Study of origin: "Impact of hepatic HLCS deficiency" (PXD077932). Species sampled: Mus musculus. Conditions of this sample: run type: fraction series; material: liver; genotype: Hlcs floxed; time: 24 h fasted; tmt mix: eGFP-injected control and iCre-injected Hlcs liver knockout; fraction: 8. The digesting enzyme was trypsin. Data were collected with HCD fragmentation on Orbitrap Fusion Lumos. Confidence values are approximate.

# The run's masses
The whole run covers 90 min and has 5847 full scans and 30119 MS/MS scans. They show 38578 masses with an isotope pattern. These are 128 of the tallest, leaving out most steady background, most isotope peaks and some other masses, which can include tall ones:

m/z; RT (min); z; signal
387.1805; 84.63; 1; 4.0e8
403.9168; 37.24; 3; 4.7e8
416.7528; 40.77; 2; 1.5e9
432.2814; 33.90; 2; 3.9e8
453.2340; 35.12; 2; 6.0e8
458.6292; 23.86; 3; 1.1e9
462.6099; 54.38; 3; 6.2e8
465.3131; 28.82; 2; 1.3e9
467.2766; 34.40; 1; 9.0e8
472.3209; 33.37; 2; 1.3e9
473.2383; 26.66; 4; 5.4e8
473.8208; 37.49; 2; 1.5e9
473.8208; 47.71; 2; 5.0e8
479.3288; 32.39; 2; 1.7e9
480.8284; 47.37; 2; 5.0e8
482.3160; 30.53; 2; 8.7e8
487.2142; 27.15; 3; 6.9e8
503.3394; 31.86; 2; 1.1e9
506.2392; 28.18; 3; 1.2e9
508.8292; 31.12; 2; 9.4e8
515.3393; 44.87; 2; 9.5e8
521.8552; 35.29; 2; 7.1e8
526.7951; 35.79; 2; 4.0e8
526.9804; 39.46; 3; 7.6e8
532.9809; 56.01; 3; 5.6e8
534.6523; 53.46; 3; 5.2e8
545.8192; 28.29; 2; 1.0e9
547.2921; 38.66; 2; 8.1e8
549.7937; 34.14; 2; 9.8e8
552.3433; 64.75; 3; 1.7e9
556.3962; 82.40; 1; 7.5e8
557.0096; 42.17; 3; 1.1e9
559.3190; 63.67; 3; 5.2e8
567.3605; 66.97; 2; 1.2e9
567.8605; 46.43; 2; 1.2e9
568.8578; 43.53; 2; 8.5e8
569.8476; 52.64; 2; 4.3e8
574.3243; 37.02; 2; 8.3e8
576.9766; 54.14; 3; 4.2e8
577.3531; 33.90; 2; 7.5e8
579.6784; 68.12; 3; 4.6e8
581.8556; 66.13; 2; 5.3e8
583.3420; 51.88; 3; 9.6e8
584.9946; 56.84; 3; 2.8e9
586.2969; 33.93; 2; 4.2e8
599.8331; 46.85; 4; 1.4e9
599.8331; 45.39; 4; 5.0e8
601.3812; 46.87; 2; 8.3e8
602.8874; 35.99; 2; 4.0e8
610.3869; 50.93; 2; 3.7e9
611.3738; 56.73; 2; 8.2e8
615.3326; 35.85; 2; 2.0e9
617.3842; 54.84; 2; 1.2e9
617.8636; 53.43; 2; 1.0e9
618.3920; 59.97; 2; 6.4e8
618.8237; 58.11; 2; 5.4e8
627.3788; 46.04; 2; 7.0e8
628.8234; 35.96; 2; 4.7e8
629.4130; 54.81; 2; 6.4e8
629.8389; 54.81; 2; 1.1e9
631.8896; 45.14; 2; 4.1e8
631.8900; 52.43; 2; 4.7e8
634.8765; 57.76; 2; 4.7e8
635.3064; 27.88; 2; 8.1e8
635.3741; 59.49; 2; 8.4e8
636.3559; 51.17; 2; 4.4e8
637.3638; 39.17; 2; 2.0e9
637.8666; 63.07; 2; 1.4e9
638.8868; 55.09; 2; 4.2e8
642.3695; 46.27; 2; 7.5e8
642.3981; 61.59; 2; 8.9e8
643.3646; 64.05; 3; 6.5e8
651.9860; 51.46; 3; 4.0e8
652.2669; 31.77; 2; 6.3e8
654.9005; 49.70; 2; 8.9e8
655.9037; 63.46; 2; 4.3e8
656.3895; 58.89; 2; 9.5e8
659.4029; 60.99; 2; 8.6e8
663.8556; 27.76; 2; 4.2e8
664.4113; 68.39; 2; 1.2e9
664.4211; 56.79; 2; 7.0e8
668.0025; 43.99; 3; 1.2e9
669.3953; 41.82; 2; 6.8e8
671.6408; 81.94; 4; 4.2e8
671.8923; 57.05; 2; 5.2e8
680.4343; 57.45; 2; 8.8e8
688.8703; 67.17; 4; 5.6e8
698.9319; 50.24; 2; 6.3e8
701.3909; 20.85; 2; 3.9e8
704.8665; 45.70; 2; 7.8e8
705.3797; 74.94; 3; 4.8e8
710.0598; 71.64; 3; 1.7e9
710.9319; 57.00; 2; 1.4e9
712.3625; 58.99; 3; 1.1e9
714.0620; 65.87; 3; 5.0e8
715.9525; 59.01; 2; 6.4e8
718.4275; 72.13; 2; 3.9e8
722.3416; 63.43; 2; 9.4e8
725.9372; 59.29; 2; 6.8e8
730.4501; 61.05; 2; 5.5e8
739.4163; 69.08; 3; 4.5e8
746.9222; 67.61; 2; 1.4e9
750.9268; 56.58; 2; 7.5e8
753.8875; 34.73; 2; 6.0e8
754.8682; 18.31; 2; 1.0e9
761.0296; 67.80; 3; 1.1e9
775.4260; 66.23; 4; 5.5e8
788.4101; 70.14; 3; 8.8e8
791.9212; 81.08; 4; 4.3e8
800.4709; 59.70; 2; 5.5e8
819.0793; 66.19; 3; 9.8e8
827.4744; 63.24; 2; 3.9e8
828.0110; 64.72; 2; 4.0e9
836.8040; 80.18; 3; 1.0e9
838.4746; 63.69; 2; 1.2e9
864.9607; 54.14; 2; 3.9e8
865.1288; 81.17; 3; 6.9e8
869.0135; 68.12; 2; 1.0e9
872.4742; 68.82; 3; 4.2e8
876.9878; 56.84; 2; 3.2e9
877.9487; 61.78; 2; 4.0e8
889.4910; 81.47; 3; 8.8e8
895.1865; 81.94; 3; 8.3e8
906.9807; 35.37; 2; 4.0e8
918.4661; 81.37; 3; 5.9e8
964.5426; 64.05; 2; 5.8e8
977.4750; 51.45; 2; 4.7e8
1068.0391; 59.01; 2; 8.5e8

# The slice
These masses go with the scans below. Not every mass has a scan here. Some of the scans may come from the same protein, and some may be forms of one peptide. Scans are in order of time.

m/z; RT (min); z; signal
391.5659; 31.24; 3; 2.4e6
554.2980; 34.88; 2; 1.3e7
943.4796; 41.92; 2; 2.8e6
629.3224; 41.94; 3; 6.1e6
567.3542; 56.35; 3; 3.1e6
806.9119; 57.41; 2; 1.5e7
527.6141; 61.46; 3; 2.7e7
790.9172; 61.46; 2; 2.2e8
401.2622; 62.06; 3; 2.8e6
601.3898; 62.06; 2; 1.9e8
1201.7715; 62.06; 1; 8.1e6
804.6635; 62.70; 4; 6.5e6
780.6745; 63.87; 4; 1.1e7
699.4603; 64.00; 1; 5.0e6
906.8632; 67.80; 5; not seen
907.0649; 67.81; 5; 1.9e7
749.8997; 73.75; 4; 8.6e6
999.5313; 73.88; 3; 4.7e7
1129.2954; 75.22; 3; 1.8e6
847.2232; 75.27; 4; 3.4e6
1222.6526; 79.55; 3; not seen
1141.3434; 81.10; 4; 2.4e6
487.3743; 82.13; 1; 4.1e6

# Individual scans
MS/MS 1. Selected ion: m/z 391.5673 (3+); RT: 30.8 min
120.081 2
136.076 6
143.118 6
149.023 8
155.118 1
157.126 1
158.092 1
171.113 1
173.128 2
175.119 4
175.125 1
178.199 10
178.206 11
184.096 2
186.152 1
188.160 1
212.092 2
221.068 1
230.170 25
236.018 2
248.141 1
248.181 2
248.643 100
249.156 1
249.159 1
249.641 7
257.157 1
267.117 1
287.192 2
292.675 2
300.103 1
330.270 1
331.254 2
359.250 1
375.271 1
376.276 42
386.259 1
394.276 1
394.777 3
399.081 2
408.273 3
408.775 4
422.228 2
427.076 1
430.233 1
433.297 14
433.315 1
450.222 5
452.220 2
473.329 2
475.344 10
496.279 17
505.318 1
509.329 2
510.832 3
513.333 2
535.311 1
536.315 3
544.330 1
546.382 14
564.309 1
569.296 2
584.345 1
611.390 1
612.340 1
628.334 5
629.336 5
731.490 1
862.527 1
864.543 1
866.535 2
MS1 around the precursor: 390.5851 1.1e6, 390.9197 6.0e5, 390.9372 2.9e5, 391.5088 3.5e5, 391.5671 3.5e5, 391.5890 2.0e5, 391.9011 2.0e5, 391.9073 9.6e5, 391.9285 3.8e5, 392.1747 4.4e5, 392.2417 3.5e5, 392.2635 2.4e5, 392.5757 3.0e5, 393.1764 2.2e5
ID: none found

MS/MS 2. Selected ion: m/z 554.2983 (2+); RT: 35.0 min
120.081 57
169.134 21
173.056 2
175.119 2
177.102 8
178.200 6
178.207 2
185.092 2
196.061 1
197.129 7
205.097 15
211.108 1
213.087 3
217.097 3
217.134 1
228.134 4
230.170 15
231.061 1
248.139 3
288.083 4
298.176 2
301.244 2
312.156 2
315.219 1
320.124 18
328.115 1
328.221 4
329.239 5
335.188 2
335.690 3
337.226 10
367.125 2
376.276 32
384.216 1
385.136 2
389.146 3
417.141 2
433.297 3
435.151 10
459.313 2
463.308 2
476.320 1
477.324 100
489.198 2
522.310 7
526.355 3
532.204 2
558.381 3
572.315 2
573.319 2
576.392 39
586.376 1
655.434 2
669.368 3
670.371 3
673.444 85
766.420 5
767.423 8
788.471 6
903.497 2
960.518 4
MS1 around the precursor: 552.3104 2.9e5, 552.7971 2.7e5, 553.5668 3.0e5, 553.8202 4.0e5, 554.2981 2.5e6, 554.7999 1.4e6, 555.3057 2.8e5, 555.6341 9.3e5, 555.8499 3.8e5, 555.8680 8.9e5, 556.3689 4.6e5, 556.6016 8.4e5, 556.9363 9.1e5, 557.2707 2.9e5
ID: FGDDPVTK(+229.16)
Reliability: 99%
Fragment ions:
imm F	120.081
internal PV-28	169.134
internal GD	173.056
a2	177.102
internal DP-28	185.092
internal PV	197.129
b2	205.097
internal DP	213.087
cleaved tag	230.170
internal DD	231.061
internal GDD	288.083
internal PVT	298.176
internal DPV	312.156
b3	320.124
internal DDP	328.115
y4-18^2	328.221
y4^2	337.226
y1	376.276
internal GDDP	385.136
b4-18	417.141
b4	435.151
y2-18	459.313
y2	477.324
b5	532.204
y3-18	558.381
y3	576.392
y4-18	655.434
y4	673.444
y5	788.471
y6	903.497
y7	960.518

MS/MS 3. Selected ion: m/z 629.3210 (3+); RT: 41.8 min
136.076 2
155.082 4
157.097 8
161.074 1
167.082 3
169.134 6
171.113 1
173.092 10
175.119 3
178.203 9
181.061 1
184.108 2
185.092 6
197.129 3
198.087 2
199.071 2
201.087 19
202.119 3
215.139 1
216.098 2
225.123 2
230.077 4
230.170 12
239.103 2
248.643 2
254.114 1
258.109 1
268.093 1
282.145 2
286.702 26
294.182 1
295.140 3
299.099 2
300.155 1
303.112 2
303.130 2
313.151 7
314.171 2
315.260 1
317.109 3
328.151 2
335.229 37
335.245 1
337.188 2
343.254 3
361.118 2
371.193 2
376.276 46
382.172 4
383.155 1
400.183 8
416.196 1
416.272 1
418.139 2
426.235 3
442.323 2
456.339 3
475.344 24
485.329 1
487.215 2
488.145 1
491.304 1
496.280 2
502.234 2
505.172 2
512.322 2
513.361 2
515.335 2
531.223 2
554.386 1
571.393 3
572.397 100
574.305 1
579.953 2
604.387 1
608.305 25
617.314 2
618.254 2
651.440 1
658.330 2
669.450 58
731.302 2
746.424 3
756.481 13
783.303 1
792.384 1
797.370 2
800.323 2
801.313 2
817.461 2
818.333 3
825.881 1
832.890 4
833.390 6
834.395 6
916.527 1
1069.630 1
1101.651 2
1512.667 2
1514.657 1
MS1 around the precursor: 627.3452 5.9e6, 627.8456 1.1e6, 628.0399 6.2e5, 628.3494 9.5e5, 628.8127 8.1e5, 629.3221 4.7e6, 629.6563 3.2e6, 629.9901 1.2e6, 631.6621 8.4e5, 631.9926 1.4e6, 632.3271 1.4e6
ID: AELGMNDSPSQSPPVK(+229.16)
Reliability: 99%
Fragment ions:
internal SP-28	157.097
internal SP-18	167.082
internal PV-28	169.134
internal LG	171.113
a2	173.092
internal SP	185.092
internal PV	197.129
internal SQ-18	198.087
b2	201.087
internal SQ	216.098
internal ND	230.077
cleaved tag	230.170
internal SPP	282.145
y3^2	286.702
internal PPV	294.182
internal PSQ-18	295.140
internal NDS-18	299.099
internal ELG	300.155
internal GMN	303.112
internal SQS	303.130
internal PSQ	313.151
b3	314.171
internal NDS	317.109
y4^2	335.229
internal MND	361.118
b4	371.193
y1	376.276
internal SPSQ	400.183
internal LGMN	416.196
internal GMND	418.139
y2	475.344
b5	502.234
y3-18	554.386
y3	572.397
y4-18	651.440
y4	669.450
b7	731.302
y5	756.481
b8-18	800.323
b8-17	801.313
b8	818.333

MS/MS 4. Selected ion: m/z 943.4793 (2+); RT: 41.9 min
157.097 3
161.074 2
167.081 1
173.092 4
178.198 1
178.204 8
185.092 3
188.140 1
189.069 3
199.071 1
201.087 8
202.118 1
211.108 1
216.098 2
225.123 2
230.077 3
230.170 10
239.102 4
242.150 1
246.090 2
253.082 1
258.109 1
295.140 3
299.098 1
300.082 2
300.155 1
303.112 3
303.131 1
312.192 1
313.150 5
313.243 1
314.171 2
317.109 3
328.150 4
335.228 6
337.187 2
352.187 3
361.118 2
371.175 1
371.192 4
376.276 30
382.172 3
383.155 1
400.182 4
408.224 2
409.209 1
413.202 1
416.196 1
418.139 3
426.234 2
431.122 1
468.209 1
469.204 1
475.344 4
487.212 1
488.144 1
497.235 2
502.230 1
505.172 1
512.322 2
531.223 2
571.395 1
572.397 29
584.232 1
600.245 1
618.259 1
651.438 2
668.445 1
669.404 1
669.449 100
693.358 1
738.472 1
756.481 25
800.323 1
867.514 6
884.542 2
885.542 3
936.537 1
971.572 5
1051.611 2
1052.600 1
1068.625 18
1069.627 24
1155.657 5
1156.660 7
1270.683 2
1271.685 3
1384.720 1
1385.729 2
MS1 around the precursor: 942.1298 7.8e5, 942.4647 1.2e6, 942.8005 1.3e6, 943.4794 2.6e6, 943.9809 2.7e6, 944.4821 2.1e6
The same neutral mass as scan 3, in a different charge state and at about the same time. The peaks in common include scan 3's b3, b4, b5, y1, y2, y3, y4 and y5.
ID: AELGMNDSPSQSPPVK(+229.16)
Reliability: 99%
Fragment ions:
internal SP-28	157.097
internal GM-28	161.074
internal SP-18	167.081
a2	173.092
internal SP	185.092
internal GM	189.069
b2	201.087
internal SQ	216.098
internal ND	230.077
cleaved tag	230.170
internal MN	246.090
internal PSQ-18	295.140
internal NDS-18	299.098
internal ELG	300.155
internal GMN	303.112
internal SQS	303.131
internal PSQ	313.150
b3	314.171
internal NDS	317.109
internal MND	361.118
b4	371.192
y1	376.276
internal SPSQ	400.182
internal LGMN	416.196
internal GMND	418.139
y2	475.344
internal PSQSP	497.235
b5	502.230
y3	572.397
y4-18	651.438
y4	669.449
y5-18	738.472
y5	756.481
b8-18	800.323
y6-17	867.514
y6	884.542
y7	971.572
y8	1068.625
y9	1155.657
y9 iso1	1156.660
y10	1270.683
y11	1384.720
y11 iso1	1385.729

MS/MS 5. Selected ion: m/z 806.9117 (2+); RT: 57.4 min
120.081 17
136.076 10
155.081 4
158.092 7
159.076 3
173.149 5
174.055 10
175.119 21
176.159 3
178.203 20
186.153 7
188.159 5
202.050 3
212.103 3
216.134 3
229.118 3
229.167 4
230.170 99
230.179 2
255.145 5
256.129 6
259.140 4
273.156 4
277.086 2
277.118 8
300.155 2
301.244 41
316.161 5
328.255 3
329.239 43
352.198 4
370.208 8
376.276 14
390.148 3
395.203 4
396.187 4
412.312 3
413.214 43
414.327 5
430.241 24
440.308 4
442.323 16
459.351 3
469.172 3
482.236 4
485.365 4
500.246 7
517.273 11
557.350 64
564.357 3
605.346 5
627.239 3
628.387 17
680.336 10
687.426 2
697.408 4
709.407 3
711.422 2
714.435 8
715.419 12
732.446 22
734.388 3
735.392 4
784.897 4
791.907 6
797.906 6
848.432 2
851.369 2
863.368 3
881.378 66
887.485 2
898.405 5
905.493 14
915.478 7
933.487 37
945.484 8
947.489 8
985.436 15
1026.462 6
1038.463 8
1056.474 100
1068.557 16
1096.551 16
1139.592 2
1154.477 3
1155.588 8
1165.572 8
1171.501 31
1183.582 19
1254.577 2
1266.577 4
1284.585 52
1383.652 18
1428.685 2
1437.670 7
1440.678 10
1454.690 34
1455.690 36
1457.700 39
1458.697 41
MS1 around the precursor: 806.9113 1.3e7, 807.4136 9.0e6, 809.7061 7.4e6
ID: (+229.16)-VLDASW(+31.99)YSPGTR
Reliability: 90%
Fragment ions:
imm Y	136.076
internal PG	155.081
y1-17	158.092
internal AS	159.076
y1	175.119
internal LD	229.118
cleaved tag	230.170
internal PGT	256.129
y2-17	259.140
internal LDA	300.155
a1	301.244
y3-17	316.161
b1	329.239
y4-17	413.214
a2	414.327
y4	430.241
b2	442.323
internal SW(+31.99)Y	469.172
y5-17	500.246
y5	517.273
b3	557.350
b4	628.387
y6	680.336
a5	687.426
b5-18	697.408
b5	715.419
p-18^2	797.906
y7-17	881.378
y7	898.405
a6	905.493
b6-18	915.478
b6	933.487
y8	985.436
y9-18	1038.463
y9	1056.474
a7	1068.557
b7	1096.551
y10-17	1154.477
a8	1155.588
b8-18	1165.572
y10	1171.501
b8	1183.582
y11-18	1266.577
y11	1284.585

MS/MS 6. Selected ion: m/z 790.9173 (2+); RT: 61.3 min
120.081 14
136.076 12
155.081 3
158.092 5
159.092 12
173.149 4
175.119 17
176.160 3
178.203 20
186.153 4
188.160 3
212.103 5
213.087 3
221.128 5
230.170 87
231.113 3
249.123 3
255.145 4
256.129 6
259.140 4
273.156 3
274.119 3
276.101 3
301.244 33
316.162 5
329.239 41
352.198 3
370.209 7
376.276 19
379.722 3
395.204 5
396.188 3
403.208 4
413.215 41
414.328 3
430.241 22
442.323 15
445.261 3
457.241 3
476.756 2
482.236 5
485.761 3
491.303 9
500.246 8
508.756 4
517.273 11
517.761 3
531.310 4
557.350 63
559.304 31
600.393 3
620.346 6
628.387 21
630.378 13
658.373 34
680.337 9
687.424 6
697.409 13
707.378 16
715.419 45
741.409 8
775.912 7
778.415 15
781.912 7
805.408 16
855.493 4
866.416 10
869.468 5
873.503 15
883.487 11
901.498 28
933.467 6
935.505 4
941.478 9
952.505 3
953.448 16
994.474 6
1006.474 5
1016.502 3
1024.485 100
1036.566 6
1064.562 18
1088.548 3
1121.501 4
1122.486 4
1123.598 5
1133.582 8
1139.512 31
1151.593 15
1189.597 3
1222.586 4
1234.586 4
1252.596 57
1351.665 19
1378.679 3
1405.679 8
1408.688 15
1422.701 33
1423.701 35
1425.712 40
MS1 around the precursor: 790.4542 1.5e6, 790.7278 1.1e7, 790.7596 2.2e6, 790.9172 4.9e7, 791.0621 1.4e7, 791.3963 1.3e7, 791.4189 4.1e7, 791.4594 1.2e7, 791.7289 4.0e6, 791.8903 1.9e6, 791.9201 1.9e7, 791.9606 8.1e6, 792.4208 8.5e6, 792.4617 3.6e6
Compared with scan 5, the neutral mass is about 31.99 Da lighter. Recurring here: scan 5's b2, b3, b4, b5, y1, y4, y5 and y6. Shifted by that mass: scan 5's b6 to 901.498, b7 to 1064.562, b8 to 1151.593, y7 to 866.416, y8 to 953.448.
ID: (+229.16)-VLDASWYSPGTR
Reliability: 99%
Fragment ions:
imm Y	136.076
internal PG	155.081
y1-17	158.092
imm W	159.092
y1	175.119
cleaved tag	230.170
internal PGT	256.129
y2-17	259.140
internal SW	274.119
a1	301.244
y3-17	316.162
b1	329.239
y4-17	413.215
a2	414.328
y4	430.241
b2	442.323
y5-17	500.246
y5	517.273
b3	557.350
a4	600.393
b4	628.387
y6	680.337
a5	687.424
b5-18	697.409
b5	715.419
p-18^2	781.912
y7	866.416
a6	873.503
b6-18	883.487
b6	901.498
y8	953.448
y9-18	1006.474
y9	1024.485
a7	1036.566
b7	1064.562
y10-18	1121.501
y10-17	1122.486
a8	1123.598
b8-18	1133.582
y10	1139.512
b8	1151.593
y11-18	1234.586
y11	1252.596
Another precursor seems to contribute: (+229.16)-AGSNVM(+15.99)QTFTFYASEDK(+229.16), 3+, precursor 790.73. Ions: y1 376.276, b3 445.261, y2 491.303, b4 559.304, y3 620.346, b5 658.373, y4 707.378, y5 778.415, b6 805.408, b7 933.467, y6 941.478, y7 1088.548, y8 1189.597

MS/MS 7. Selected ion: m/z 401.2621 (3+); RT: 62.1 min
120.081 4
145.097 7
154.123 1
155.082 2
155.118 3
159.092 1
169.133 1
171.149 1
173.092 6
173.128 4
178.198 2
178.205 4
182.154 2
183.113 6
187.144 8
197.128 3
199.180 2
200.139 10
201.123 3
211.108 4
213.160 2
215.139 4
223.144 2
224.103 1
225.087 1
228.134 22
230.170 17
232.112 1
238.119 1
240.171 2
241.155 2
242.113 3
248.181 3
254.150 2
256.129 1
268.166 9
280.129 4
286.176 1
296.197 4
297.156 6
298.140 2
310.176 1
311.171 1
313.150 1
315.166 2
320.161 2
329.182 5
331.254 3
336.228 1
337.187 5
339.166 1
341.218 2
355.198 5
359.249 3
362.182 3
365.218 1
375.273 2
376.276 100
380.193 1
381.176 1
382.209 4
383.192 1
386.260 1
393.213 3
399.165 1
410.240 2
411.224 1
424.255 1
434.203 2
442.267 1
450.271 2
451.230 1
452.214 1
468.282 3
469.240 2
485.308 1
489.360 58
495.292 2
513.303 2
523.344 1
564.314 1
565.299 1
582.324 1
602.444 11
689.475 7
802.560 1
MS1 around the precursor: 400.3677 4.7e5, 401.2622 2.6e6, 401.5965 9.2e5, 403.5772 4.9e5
ID: ATLNLSLLK(+229.16)
Reliability: 99%
Fragment ions:
a2	145.097
b2-18	155.082
b2	173.092
internal LS-28	173.128
internal LS-18	183.113
internal TL-28	187.144
internal TL-18	197.128
internal LN-28	200.139
internal LS	201.123
internal TL	215.139
internal LN	228.134
cleaved tag	230.170
b3-18	268.166
b3	286.176
internal NLS-18	297.156
internal TLN-18	311.171
internal NLS	315.166
internal TLN	329.182
internal LNL	341.218
y1-17	359.249
y1	376.276
b4-18	382.209
b4-17	383.192
internal TLNL	442.267
a5	485.308
y2	489.360
b5-18	495.292
b5	513.303
b6-18	582.324
y3	602.444
y4	689.475
y5	802.560

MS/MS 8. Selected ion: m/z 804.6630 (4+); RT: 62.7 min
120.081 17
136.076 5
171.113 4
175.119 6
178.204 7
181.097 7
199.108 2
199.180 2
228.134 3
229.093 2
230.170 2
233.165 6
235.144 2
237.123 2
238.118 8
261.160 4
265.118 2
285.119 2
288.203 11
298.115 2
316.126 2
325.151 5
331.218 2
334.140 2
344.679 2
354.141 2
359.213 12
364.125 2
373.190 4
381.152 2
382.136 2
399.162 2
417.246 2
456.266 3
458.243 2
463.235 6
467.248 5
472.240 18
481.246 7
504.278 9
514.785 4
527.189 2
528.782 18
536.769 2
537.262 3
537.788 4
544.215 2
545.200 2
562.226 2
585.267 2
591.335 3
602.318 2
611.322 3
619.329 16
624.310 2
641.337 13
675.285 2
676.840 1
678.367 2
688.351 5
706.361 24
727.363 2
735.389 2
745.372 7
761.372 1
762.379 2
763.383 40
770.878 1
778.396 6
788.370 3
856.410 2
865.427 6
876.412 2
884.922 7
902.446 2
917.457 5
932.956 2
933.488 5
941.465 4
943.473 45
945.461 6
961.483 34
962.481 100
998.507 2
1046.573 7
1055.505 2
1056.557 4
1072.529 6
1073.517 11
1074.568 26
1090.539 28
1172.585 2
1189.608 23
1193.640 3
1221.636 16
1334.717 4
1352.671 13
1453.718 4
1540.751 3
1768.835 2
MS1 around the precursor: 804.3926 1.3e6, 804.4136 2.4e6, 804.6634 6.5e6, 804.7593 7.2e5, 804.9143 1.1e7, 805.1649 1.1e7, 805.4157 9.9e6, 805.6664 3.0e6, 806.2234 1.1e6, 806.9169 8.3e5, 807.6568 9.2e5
ID: (+229.16)-EPYSGPTLFLLGGNSTYVQPSHHSEIR
Reliability: 99%
Fragment ions:
imm F	120.081
imm Y	136.076
internal LG	171.113
y1	175.119
internal PT-18	181.097
internal PT	199.108
internal VQ	228.134
internal GGN	229.093
cleaved tag	230.170
internal LF-28	233.165
internal TY-28	237.123
internal LF	261.160
internal TY	265.118
y2	288.203
internal GGNS	316.126
a1	331.218
internal HSE	354.141
b1	359.213
y3	417.246
b2	456.266
y4	504.278
y9-18^2	536.769
y9-17^2	537.262
a3	591.335
b3	619.329
y5-17	624.310
y5	641.337
internal PSHHSE	675.285
y11^2	676.840
a4	678.367
b4-18	688.351
b4	706.361
y12^2	727.363
a5	735.389
b5-18	745.372
y6-17	761.372
b5	763.383
y13^2	770.878
y6	778.396
y15^2	856.410
y7	865.427
y16-17^2	876.412
y16^2	884.922
y17-17^2	932.956
a7	933.488
y17^2	941.465
b7-18	943.473
y8-17	945.461
b7	961.483
y8	962.481
a8	1046.573
b8-18	1056.557
y9-18	1072.529
y9-17	1073.517
b8	1074.568
y9	1090.539
y10-17	1172.585
y10	1189.608
a9	1193.640
b9	1221.636
b10	1334.717
y11	1352.671
y12	1453.718
y13	1540.751
y16	1768.835

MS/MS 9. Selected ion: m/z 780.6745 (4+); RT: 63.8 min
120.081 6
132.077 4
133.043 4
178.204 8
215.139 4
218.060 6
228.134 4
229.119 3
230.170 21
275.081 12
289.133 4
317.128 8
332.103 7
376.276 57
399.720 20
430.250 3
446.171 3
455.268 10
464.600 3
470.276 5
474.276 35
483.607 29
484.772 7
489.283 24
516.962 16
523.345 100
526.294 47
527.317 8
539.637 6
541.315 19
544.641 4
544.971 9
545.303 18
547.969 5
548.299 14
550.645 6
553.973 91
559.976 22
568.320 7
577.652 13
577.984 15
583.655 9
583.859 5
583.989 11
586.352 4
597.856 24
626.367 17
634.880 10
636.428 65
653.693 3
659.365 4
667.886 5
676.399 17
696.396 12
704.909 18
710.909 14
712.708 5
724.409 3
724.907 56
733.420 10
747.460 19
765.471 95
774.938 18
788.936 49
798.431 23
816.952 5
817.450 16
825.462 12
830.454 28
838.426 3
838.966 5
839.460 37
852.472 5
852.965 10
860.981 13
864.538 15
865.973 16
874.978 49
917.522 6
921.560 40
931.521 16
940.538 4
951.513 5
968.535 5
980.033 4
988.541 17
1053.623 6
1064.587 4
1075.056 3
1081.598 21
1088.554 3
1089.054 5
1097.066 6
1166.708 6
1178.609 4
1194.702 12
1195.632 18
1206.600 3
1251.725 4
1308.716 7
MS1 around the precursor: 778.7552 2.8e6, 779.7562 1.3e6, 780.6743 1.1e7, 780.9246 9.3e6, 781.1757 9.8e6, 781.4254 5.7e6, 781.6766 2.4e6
ID: unassigned

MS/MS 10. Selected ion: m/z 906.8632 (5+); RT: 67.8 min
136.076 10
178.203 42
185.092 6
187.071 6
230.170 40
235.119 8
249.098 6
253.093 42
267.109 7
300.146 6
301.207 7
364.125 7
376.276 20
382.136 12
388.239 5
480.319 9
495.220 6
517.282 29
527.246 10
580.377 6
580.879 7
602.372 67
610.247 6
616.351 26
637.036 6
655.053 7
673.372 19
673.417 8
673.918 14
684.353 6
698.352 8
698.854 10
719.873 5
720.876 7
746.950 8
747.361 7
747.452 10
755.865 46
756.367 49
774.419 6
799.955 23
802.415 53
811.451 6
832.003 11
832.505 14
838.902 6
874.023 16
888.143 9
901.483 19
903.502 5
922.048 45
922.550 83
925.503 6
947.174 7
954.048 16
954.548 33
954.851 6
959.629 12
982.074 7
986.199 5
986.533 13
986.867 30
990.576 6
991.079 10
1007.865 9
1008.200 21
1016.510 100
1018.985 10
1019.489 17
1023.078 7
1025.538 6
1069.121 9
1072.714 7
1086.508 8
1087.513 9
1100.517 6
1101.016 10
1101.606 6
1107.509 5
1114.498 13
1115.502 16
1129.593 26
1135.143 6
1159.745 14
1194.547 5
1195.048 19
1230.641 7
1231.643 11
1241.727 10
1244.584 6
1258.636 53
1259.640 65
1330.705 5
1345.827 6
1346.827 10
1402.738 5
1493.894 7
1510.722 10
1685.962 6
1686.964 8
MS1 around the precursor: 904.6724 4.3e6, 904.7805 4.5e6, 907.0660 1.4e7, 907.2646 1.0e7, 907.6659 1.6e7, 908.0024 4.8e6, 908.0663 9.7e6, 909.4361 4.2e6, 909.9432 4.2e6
ID: (+229.16)-ASEVGEVDLEHDPSLGGDYMGVHPM(+15.99)GLFWSLK(+229.16)PEK(+229.16)
Reliability: 98%
Fragment ions:
imm Y	136.076
cleaved tag	230.170
b1	301.207
internal EHD-18	364.125
y1	376.276
internal EHD	382.136
b2	388.239
y4^2	480.319
internal DLEH	495.220
b3	517.282
internal PSLGGD	527.246
y6^2	580.377
y6^2 iso1	580.879
y3	602.372
b4	616.351
b5	673.372
y7^2	673.417
b11^2	698.352
b11^2 iso1	698.854
y8^2	746.950
y8^2 iso1	747.452
b12^2	755.865
b12^2 iso1	756.367
a6	774.419
b6	802.415
y10^2	832.003
y10^2 iso1	832.505
b14-18^2	838.902
b7	901.483
y12-64^2	922.048
y12-64^2 iso1	922.550
y12^2	954.048
y12^2 iso1	954.548
y4	959.629
b8	1016.510
b18^2	1018.985
b18^2 iso1	1019.489
y5	1072.714
b19^2	1100.517
b19^2 iso1	1101.016
a9	1101.606
b9	1129.593
y6	1159.745
b21^2	1194.547
a10	1230.641
b10	1258.636
b10 iso1	1259.640
y7	1345.827
y7 iso1	1346.827
b12	1510.722

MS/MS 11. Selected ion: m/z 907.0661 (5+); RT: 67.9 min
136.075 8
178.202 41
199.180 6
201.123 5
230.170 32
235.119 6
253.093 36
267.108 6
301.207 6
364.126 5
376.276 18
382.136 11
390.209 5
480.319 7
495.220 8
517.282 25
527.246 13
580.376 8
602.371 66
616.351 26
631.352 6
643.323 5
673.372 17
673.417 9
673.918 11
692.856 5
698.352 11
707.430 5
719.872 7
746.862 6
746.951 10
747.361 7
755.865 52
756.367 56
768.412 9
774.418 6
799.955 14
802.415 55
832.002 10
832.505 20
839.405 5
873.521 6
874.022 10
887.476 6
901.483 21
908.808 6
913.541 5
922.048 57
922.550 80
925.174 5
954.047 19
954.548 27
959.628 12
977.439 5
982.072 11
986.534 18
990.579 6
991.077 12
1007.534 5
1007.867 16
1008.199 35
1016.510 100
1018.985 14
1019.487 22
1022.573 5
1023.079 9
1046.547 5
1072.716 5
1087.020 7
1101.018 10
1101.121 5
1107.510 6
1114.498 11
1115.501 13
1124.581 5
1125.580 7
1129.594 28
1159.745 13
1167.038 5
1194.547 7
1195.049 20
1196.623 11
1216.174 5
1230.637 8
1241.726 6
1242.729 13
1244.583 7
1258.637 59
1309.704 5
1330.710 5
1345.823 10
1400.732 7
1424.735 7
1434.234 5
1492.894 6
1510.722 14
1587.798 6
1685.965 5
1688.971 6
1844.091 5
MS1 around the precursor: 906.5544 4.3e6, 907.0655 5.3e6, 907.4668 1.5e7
ID: (+229.16)-ASEVGEVDLEHDPSLGGDYMGVHPM(+15.99)GLFWSLK(+229.16)PEK(+229.16) picked at isotope +1
Reliability: 95%
Fragment ions:
imm Y	136.075
internal SL	201.123
cleaved tag	230.170
internal HP	235.119
internal HD	253.093
internal EH	267.108
b1	301.207
internal EHD-18	364.126
y1	376.276
internal EHD	382.136
y4^2	480.319
internal DLEH	495.220
b3	517.282
internal PSLGGD	527.246
y6^2	580.376
y3	602.371
b4	616.351
b5	673.372
y7^2	673.417
y7^2 iso1	673.918
b11^2	698.352
b12-18^2	746.862
y8^2	746.951
b12-18^2 iso1	747.361
b12^2	755.865
b12^2 iso1	756.367
a6	774.418
b6	802.415
y10^2	832.002
y10^2 iso1	832.505
b7	901.483
y12-64^2	922.048
y12-64^2 iso1	922.550
y12^2	954.047
y12^2 iso1	954.548
y4	959.628
y13-64^2	990.579
y13-64^2 iso1	991.077
y23^3	1007.534
y23^3 iso1	1007.867
y23^3 iso2	1008.199
b8	1016.510
b18^2	1018.985
b18^2 iso1	1019.487
y13^2	1022.573
y13^2 iso1	1023.079
y5	1072.716
b9	1129.594
y6	1159.745
b21^2	1194.547
b21^2 iso1	1195.049
a10	1230.637
b10	1258.637
y7	1345.823
y8	1492.894
b12	1510.722

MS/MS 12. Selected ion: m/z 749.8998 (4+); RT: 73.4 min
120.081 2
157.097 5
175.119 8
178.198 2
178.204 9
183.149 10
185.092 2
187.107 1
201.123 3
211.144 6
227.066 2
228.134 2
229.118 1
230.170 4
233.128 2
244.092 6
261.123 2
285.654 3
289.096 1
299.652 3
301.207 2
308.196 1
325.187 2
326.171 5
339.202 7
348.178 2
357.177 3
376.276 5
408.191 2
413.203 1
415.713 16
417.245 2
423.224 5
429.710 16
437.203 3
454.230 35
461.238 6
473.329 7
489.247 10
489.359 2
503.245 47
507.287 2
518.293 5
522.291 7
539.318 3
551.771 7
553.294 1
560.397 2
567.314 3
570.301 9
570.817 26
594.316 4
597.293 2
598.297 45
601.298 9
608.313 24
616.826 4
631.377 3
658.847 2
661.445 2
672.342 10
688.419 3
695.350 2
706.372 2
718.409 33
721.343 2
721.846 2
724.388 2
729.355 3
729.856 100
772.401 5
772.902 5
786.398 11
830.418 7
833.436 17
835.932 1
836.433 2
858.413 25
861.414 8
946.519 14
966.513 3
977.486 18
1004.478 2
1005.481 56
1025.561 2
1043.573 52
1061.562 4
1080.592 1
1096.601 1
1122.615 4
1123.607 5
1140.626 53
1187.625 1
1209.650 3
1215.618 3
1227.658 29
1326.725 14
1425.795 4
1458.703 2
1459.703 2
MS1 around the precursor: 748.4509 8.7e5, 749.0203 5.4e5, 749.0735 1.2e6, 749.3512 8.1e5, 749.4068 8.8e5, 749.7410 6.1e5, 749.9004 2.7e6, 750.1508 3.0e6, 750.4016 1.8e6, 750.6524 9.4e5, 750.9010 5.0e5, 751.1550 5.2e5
ID: (+229.16)-AC(+57.02)HPYFPLQDIVVSPPLDSLTLER
Reliability: 99%
Fragment ions:
imm F	120.081
internal SP-28	157.097
y1	175.119
internal PL-28	183.149
internal SP	185.092
internal VS	187.107
internal SL	201.123
internal PL	211.144
internal DI	229.118
cleaved tag	230.170
internal PY-28	233.128
internal QD	244.092
internal PY	261.123
b3^2	299.652
b1	301.207
internal PPL	308.196
internal PLD	326.171
internal PLQ	339.202
b4^2	348.178
internal LQD	357.177
internal PYF	408.191
internal PLDS	413.203
y3	417.245
internal PPLD	423.224
b5^2	429.710
internal PLQD	454.230
b2	461.238
b6^2	503.245
y4	518.293
y9^2	522.291
b7^2	551.771
internal PLQDI	567.314
a3	570.301
y10^2	570.817
b3	598.297
b8^2	608.313
y5	631.377
b9^2	672.342
b4	695.350
y6	718.409
b10-17^2	721.343
b10-17^2 iso1	721.846
b10^2	729.856
b11^2	786.398
a5	830.418
y7	833.436
b12^2	835.932
b12^2 iso1	836.433
b5	858.413
y8	946.519
a6	977.486
b6	1005.481
y9-18	1025.561
y9	1043.573
y10-18	1122.615
y10-17	1123.607
y10	1140.626
a8	1187.625
y11-18	1209.650
b8	1215.618
y11	1227.658
y12	1326.725
y13	1425.795
b10	1458.703
b10 iso1	1459.703

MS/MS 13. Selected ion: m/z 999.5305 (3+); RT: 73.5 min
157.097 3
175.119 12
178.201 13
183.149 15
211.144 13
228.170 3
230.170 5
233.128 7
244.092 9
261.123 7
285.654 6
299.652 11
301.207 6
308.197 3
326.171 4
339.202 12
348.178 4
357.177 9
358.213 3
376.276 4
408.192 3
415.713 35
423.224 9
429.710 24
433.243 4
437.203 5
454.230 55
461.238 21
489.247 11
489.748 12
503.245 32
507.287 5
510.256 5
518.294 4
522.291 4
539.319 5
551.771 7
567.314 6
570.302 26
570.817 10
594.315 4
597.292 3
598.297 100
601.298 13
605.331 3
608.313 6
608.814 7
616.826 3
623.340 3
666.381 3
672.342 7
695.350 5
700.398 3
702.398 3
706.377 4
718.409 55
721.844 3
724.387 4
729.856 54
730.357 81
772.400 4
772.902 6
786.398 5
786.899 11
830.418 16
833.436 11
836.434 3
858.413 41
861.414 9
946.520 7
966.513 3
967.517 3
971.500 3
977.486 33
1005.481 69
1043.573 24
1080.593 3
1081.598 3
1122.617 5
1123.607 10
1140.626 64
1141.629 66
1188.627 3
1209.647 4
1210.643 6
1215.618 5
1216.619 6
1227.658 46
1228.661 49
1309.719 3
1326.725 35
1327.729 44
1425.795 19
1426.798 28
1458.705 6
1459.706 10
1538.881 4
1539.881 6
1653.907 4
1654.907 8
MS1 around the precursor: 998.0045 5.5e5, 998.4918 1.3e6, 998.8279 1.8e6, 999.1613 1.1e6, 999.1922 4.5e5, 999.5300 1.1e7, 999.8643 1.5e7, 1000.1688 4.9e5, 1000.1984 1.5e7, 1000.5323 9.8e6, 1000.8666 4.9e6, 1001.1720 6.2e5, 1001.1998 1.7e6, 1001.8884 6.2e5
Same neutral mass as scan 12, at another charge and at about the same time. Shared peaks include that scan's y8, y9, y9^2, y10, y10^2, y11, y12 and y13.
ID: (+229.16)-AC(+57.02)HPYFPLQDIVVSPPLDSLTLER
Reliability: 99%
Fragment ions:
y1	175.119
internal PL-28	183.149
internal PL	211.144
cleaved tag	230.170
internal PY-28	233.128
internal QD	244.092
internal PY	261.123
b3^2	299.652
b1	301.207
internal PPL	308.197
internal PLD	326.171
internal PLQ	339.202
b4^2	348.178
internal LQD	357.177
internal FPL	358.213
internal PYF	408.192
internal PPLD	423.224
b5^2	429.710
a2	433.243
internal PLQD	454.230
b2	461.238
b6^2	503.245
internal PPLDS	510.256
y4	518.294
y9^2	522.291
b7^2	551.771
internal PLQDI	567.314
a3	570.302
y10^2	570.817
b3	598.297
y11-18^2	605.331
b8^2	608.313
b8^2 iso1	608.814
internal PPLDSL	623.340
internal PLQDIV	666.381
b9^2	672.342
b4	695.350
y6-18	700.398
y6	718.409
b10^2	729.856
b10^2 iso1	730.357
b11^2	786.398
a5	830.418
y7	833.436
b5	858.413
y8	946.520
a6	977.486
b6	1005.481
y9	1043.573
y10-18	1122.617
y10-17	1123.607
y10	1140.626
y10 iso1	1141.629
y11-18	1209.647
b8	1215.618
b8 iso1	1216.619
y11	1227.658
y11 iso1	1228.661
y12	1326.725
y12 iso1	1327.729
y13	1425.795
y13 iso1	1426.798
b10	1458.705
b10 iso1	1459.706
y14	1538.881
y14 iso1	1539.881
y15	1653.907

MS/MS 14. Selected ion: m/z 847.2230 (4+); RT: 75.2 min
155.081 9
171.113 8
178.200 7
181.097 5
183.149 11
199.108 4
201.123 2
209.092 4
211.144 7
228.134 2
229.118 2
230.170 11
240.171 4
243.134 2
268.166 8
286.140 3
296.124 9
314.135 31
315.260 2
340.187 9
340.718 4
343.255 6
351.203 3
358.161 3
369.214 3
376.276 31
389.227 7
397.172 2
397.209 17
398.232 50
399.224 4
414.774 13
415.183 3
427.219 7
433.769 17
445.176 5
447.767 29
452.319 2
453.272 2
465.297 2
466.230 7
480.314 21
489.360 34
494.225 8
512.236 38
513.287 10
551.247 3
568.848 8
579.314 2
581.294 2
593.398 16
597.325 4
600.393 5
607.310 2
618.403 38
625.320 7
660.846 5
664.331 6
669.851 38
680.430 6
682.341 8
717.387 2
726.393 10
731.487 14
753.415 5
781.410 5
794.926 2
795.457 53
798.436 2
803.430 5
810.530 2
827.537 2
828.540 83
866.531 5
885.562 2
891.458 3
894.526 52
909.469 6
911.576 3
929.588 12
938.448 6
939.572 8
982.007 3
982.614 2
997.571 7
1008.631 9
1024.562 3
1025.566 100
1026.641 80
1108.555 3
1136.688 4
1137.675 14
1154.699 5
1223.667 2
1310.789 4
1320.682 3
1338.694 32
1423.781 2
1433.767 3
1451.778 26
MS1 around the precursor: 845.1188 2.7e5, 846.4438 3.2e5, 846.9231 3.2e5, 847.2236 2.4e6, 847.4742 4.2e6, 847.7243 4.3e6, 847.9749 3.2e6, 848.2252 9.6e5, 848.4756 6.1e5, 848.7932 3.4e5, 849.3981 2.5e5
ID: (+229.16)-IHISDVMPTDLPGLEDLGVQPTPLELK(+229.16)
Reliability: 99%
Fragment ions:
internal PG	155.081
internal GL	171.113
internal PT-18	181.097
internal LP-28	183.149
internal PT	199.108
internal IS	201.123
internal LP	211.144
internal VQ	228.134
internal DL	229.118
cleaved tag	230.170
internal LE	243.134
internal LPG	268.166
internal DLG	286.140
internal PTD-18	296.124
internal PTD	314.135
a1	315.260
internal PLE	340.187
b4^2	340.718
b1	343.255
internal LED	358.161
y1	376.276
b5-18^2	389.227
internal PGLE	397.209
b5^2	398.232
y5^2	414.774
internal GLED	415.183
internal PTDL	427.219
internal MPTD	445.176
b6^2	447.767
a2	452.319
internal PLEL	453.272
y6^2	465.297
b2	480.314
y2	489.360
internal PGLED	512.236
b7^2	513.287
y8-18^2	568.848
internal PTDLPG	581.294
b3	593.398
y3-18	600.393
y3	618.403
internal PGLEDL	625.320
b10-18^2	660.846
b10^2	669.851
b4	680.430
b11-18^2	717.387
b11^2	726.393
y4	731.487
b5	795.457
b13^2	803.430
y5-18	810.530
y5	828.540
a6	866.531
b6	894.526
y6-18	911.576
y6	929.588
b16^2	982.007
a7	997.571
y7-18	1008.631
b7	1025.566
y7	1026.641
y8-18	1136.688
y8-17	1137.675
y8	1154.699
b9	1223.667
y10	1310.789
b10-18	1320.682
b10	1338.694
a11	1423.781
b11-18	1433.767
b11	1451.778

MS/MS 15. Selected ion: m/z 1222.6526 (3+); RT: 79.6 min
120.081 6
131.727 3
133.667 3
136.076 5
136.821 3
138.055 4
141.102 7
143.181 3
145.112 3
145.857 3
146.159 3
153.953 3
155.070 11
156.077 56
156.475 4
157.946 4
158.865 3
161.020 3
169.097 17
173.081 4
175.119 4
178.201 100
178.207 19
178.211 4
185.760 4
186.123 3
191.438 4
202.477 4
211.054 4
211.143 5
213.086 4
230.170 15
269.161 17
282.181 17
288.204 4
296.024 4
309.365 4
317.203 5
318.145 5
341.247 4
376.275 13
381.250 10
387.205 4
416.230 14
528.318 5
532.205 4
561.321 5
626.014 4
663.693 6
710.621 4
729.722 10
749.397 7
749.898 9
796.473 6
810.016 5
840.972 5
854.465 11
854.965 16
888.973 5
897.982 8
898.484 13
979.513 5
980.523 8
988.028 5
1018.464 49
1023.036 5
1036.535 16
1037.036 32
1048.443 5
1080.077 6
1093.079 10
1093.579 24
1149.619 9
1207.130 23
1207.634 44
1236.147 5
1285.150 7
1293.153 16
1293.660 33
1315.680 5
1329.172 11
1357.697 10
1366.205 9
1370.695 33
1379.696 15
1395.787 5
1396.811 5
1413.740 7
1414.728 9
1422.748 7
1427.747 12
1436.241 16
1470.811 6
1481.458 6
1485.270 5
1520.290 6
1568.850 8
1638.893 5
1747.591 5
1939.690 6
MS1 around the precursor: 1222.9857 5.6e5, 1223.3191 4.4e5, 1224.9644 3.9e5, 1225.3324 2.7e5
ID: (+229.16)-SSGQENADLRPLPLSYNLLDGDATLPAIVFLH
Reliability: 90%
Fragment ions:
imm F	120.081
imm Y	136.076
y1	156.077
cleaved tag	230.170
y2	269.161
internal LPA	282.181
b1	317.203
internal PAIV	381.250
y3	416.230
internal PAIVF	528.318
b12^2	749.397
b12^2 iso1	749.898
y7	796.473
b14^2	854.465
y16^2	854.965
b15-18^2	888.973
b15^2	897.982
b15^2 iso1	898.484
b16^2	979.513
b8	1018.464
b17^2	1036.535
b17^2 iso1	1037.036
b18^2	1093.079
b18^2 iso1	1093.579
b19^2	1149.619
b20^2	1207.130
b20^2 iso1	1207.634
b22^2	1293.153
b22^2 iso1	1293.660
b24-17^2	1370.695

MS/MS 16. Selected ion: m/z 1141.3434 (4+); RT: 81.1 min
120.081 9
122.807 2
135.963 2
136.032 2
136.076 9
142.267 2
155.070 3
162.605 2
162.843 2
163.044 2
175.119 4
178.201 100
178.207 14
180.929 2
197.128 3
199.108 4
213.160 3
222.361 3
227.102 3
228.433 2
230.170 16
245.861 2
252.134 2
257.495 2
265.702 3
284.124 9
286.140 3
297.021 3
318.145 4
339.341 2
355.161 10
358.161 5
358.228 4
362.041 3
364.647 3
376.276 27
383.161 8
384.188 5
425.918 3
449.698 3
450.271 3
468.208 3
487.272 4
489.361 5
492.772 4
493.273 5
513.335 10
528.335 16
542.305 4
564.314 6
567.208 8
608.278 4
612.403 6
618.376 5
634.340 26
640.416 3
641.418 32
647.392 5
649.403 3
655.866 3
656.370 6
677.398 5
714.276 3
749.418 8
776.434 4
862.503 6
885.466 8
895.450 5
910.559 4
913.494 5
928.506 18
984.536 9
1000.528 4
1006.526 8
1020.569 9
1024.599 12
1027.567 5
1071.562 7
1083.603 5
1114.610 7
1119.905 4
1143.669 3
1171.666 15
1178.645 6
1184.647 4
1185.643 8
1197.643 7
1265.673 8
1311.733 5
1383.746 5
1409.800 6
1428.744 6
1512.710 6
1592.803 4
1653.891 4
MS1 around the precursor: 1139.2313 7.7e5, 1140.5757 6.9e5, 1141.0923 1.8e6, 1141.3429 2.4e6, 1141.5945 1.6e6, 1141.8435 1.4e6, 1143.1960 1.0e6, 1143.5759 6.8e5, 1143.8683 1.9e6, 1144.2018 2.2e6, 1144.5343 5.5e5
ID: (+229.16)-QLGIPTANFPEQVVDNLPADVSTGIYYGWASVGSGDVHK(+229.16) picked at isotope +2
Reliability: 90%
Fragment ions:
imm F	120.081
imm Y	136.076
cleaved tag	230.170
internal PAD	284.124
internal ADV	286.140
internal PEQ	355.161
b1	358.228
y1	376.276
internal PTAN	384.188
y2	513.335
b3	528.335
y3	612.403
b4	641.418
b7	910.559
y7	928.506
b8	1024.599
y8	1027.567
y9	1114.610
a9	1143.669
b9	1171.666
y10	1185.643
y12	1428.744

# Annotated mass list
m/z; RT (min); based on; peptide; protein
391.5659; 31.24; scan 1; no label; -
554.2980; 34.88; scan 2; FGDDPVTK(+229.16); Acss2
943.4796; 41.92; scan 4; AELGMNDSPSQSPPVK(+229.16); Acss2
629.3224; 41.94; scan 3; AELGMNDSPSQSPPVK(+229.16); Acss2
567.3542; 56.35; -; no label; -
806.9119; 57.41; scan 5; (+229.16)-VLDASW(+31.99)YSPGTR; Tst
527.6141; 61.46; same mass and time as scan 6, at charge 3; (+229.16)-VLDASWYSPGTR; Tst
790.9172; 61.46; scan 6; (+229.16)-VLDASWYSPGTR; Tst
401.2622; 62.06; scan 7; ATLNLSLLK(+229.16); Tst
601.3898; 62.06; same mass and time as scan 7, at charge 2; ATLNLSLLK(+229.16); Tst
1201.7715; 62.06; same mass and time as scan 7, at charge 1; ATLNLSLLK(+229.16); Tst
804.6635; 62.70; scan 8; (+229.16)-EPYSGPTLFLLGGNSTYVQPSHHSEIR; Abhd11
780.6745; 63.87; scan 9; no label; -
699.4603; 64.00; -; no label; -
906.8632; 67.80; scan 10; (+229.16)-ASEVGEVDLEHDPSLGGDYMGVHPM(+15.99)GLFWSLK(+229.16)PEK(+229.16); Baat
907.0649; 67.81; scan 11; (+229.16)-ASEVGEVDLEHDPSLGGDYMGVHPM(+15.99)GLFWSLK(+229.16)PEK(+229.16) picked at isotope +1; Baat
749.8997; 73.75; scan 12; (+229.16)-AC(+57.02)HPYFPLQDIVVSPPLDSLTLER; Baat
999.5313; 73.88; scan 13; (+229.16)-AC(+57.02)HPYFPLQDIVVSPPLDSLTLER; Baat
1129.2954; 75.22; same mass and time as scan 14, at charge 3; (+229.16)-IHISDVMPTDLPGLEDLGVQPTPLELK(+229.16); Ndufa9
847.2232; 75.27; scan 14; (+229.16)-IHISDVMPTDLPGLEDLGVQPTPLELK(+229.16); Ndufa9
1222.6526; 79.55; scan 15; (+229.16)-SSGQENADLRPLPLSYNLLDGDATLPAIVFLH; Abhd11
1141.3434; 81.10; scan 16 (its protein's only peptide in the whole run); (+229.16)-QLGIPTANFPEQVVDNLPADVSTGIYYGWASVGSGDVHK(+229.16) picked at isotope +2; Rfk (rests on one peptide)
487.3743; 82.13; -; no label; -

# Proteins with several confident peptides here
- Scans 2, 3 and 4: 2 peptides of Acetyl-coenzyme A synthetase, cytoplasmic (Acss2, Q9QXG4). These scans cover residues 256-271 and 419-426 of its 701 residues.
- Scans 5, 6 and 7: 2 peptides of Thiosulfate sulfurtransferase (Tst, P52196). These scans cover residues 31-42 and 155-163 of its 297 residues.
- Scans 8 and 15: 2 peptides of sn-1-specific diacylglycerol lipase ABHD11 (Abhd11, Q8K4F5). These scans cover residues 34-65 and 246-272 of its 307 residues.
- Scans 10, 11, 12 and 13: 2 peptides of Bile acid-CoA:amino acid N-acyltransferase (Baat, Q91X34). These scans cover residues 52-86 and 107-130 of its 420 residues.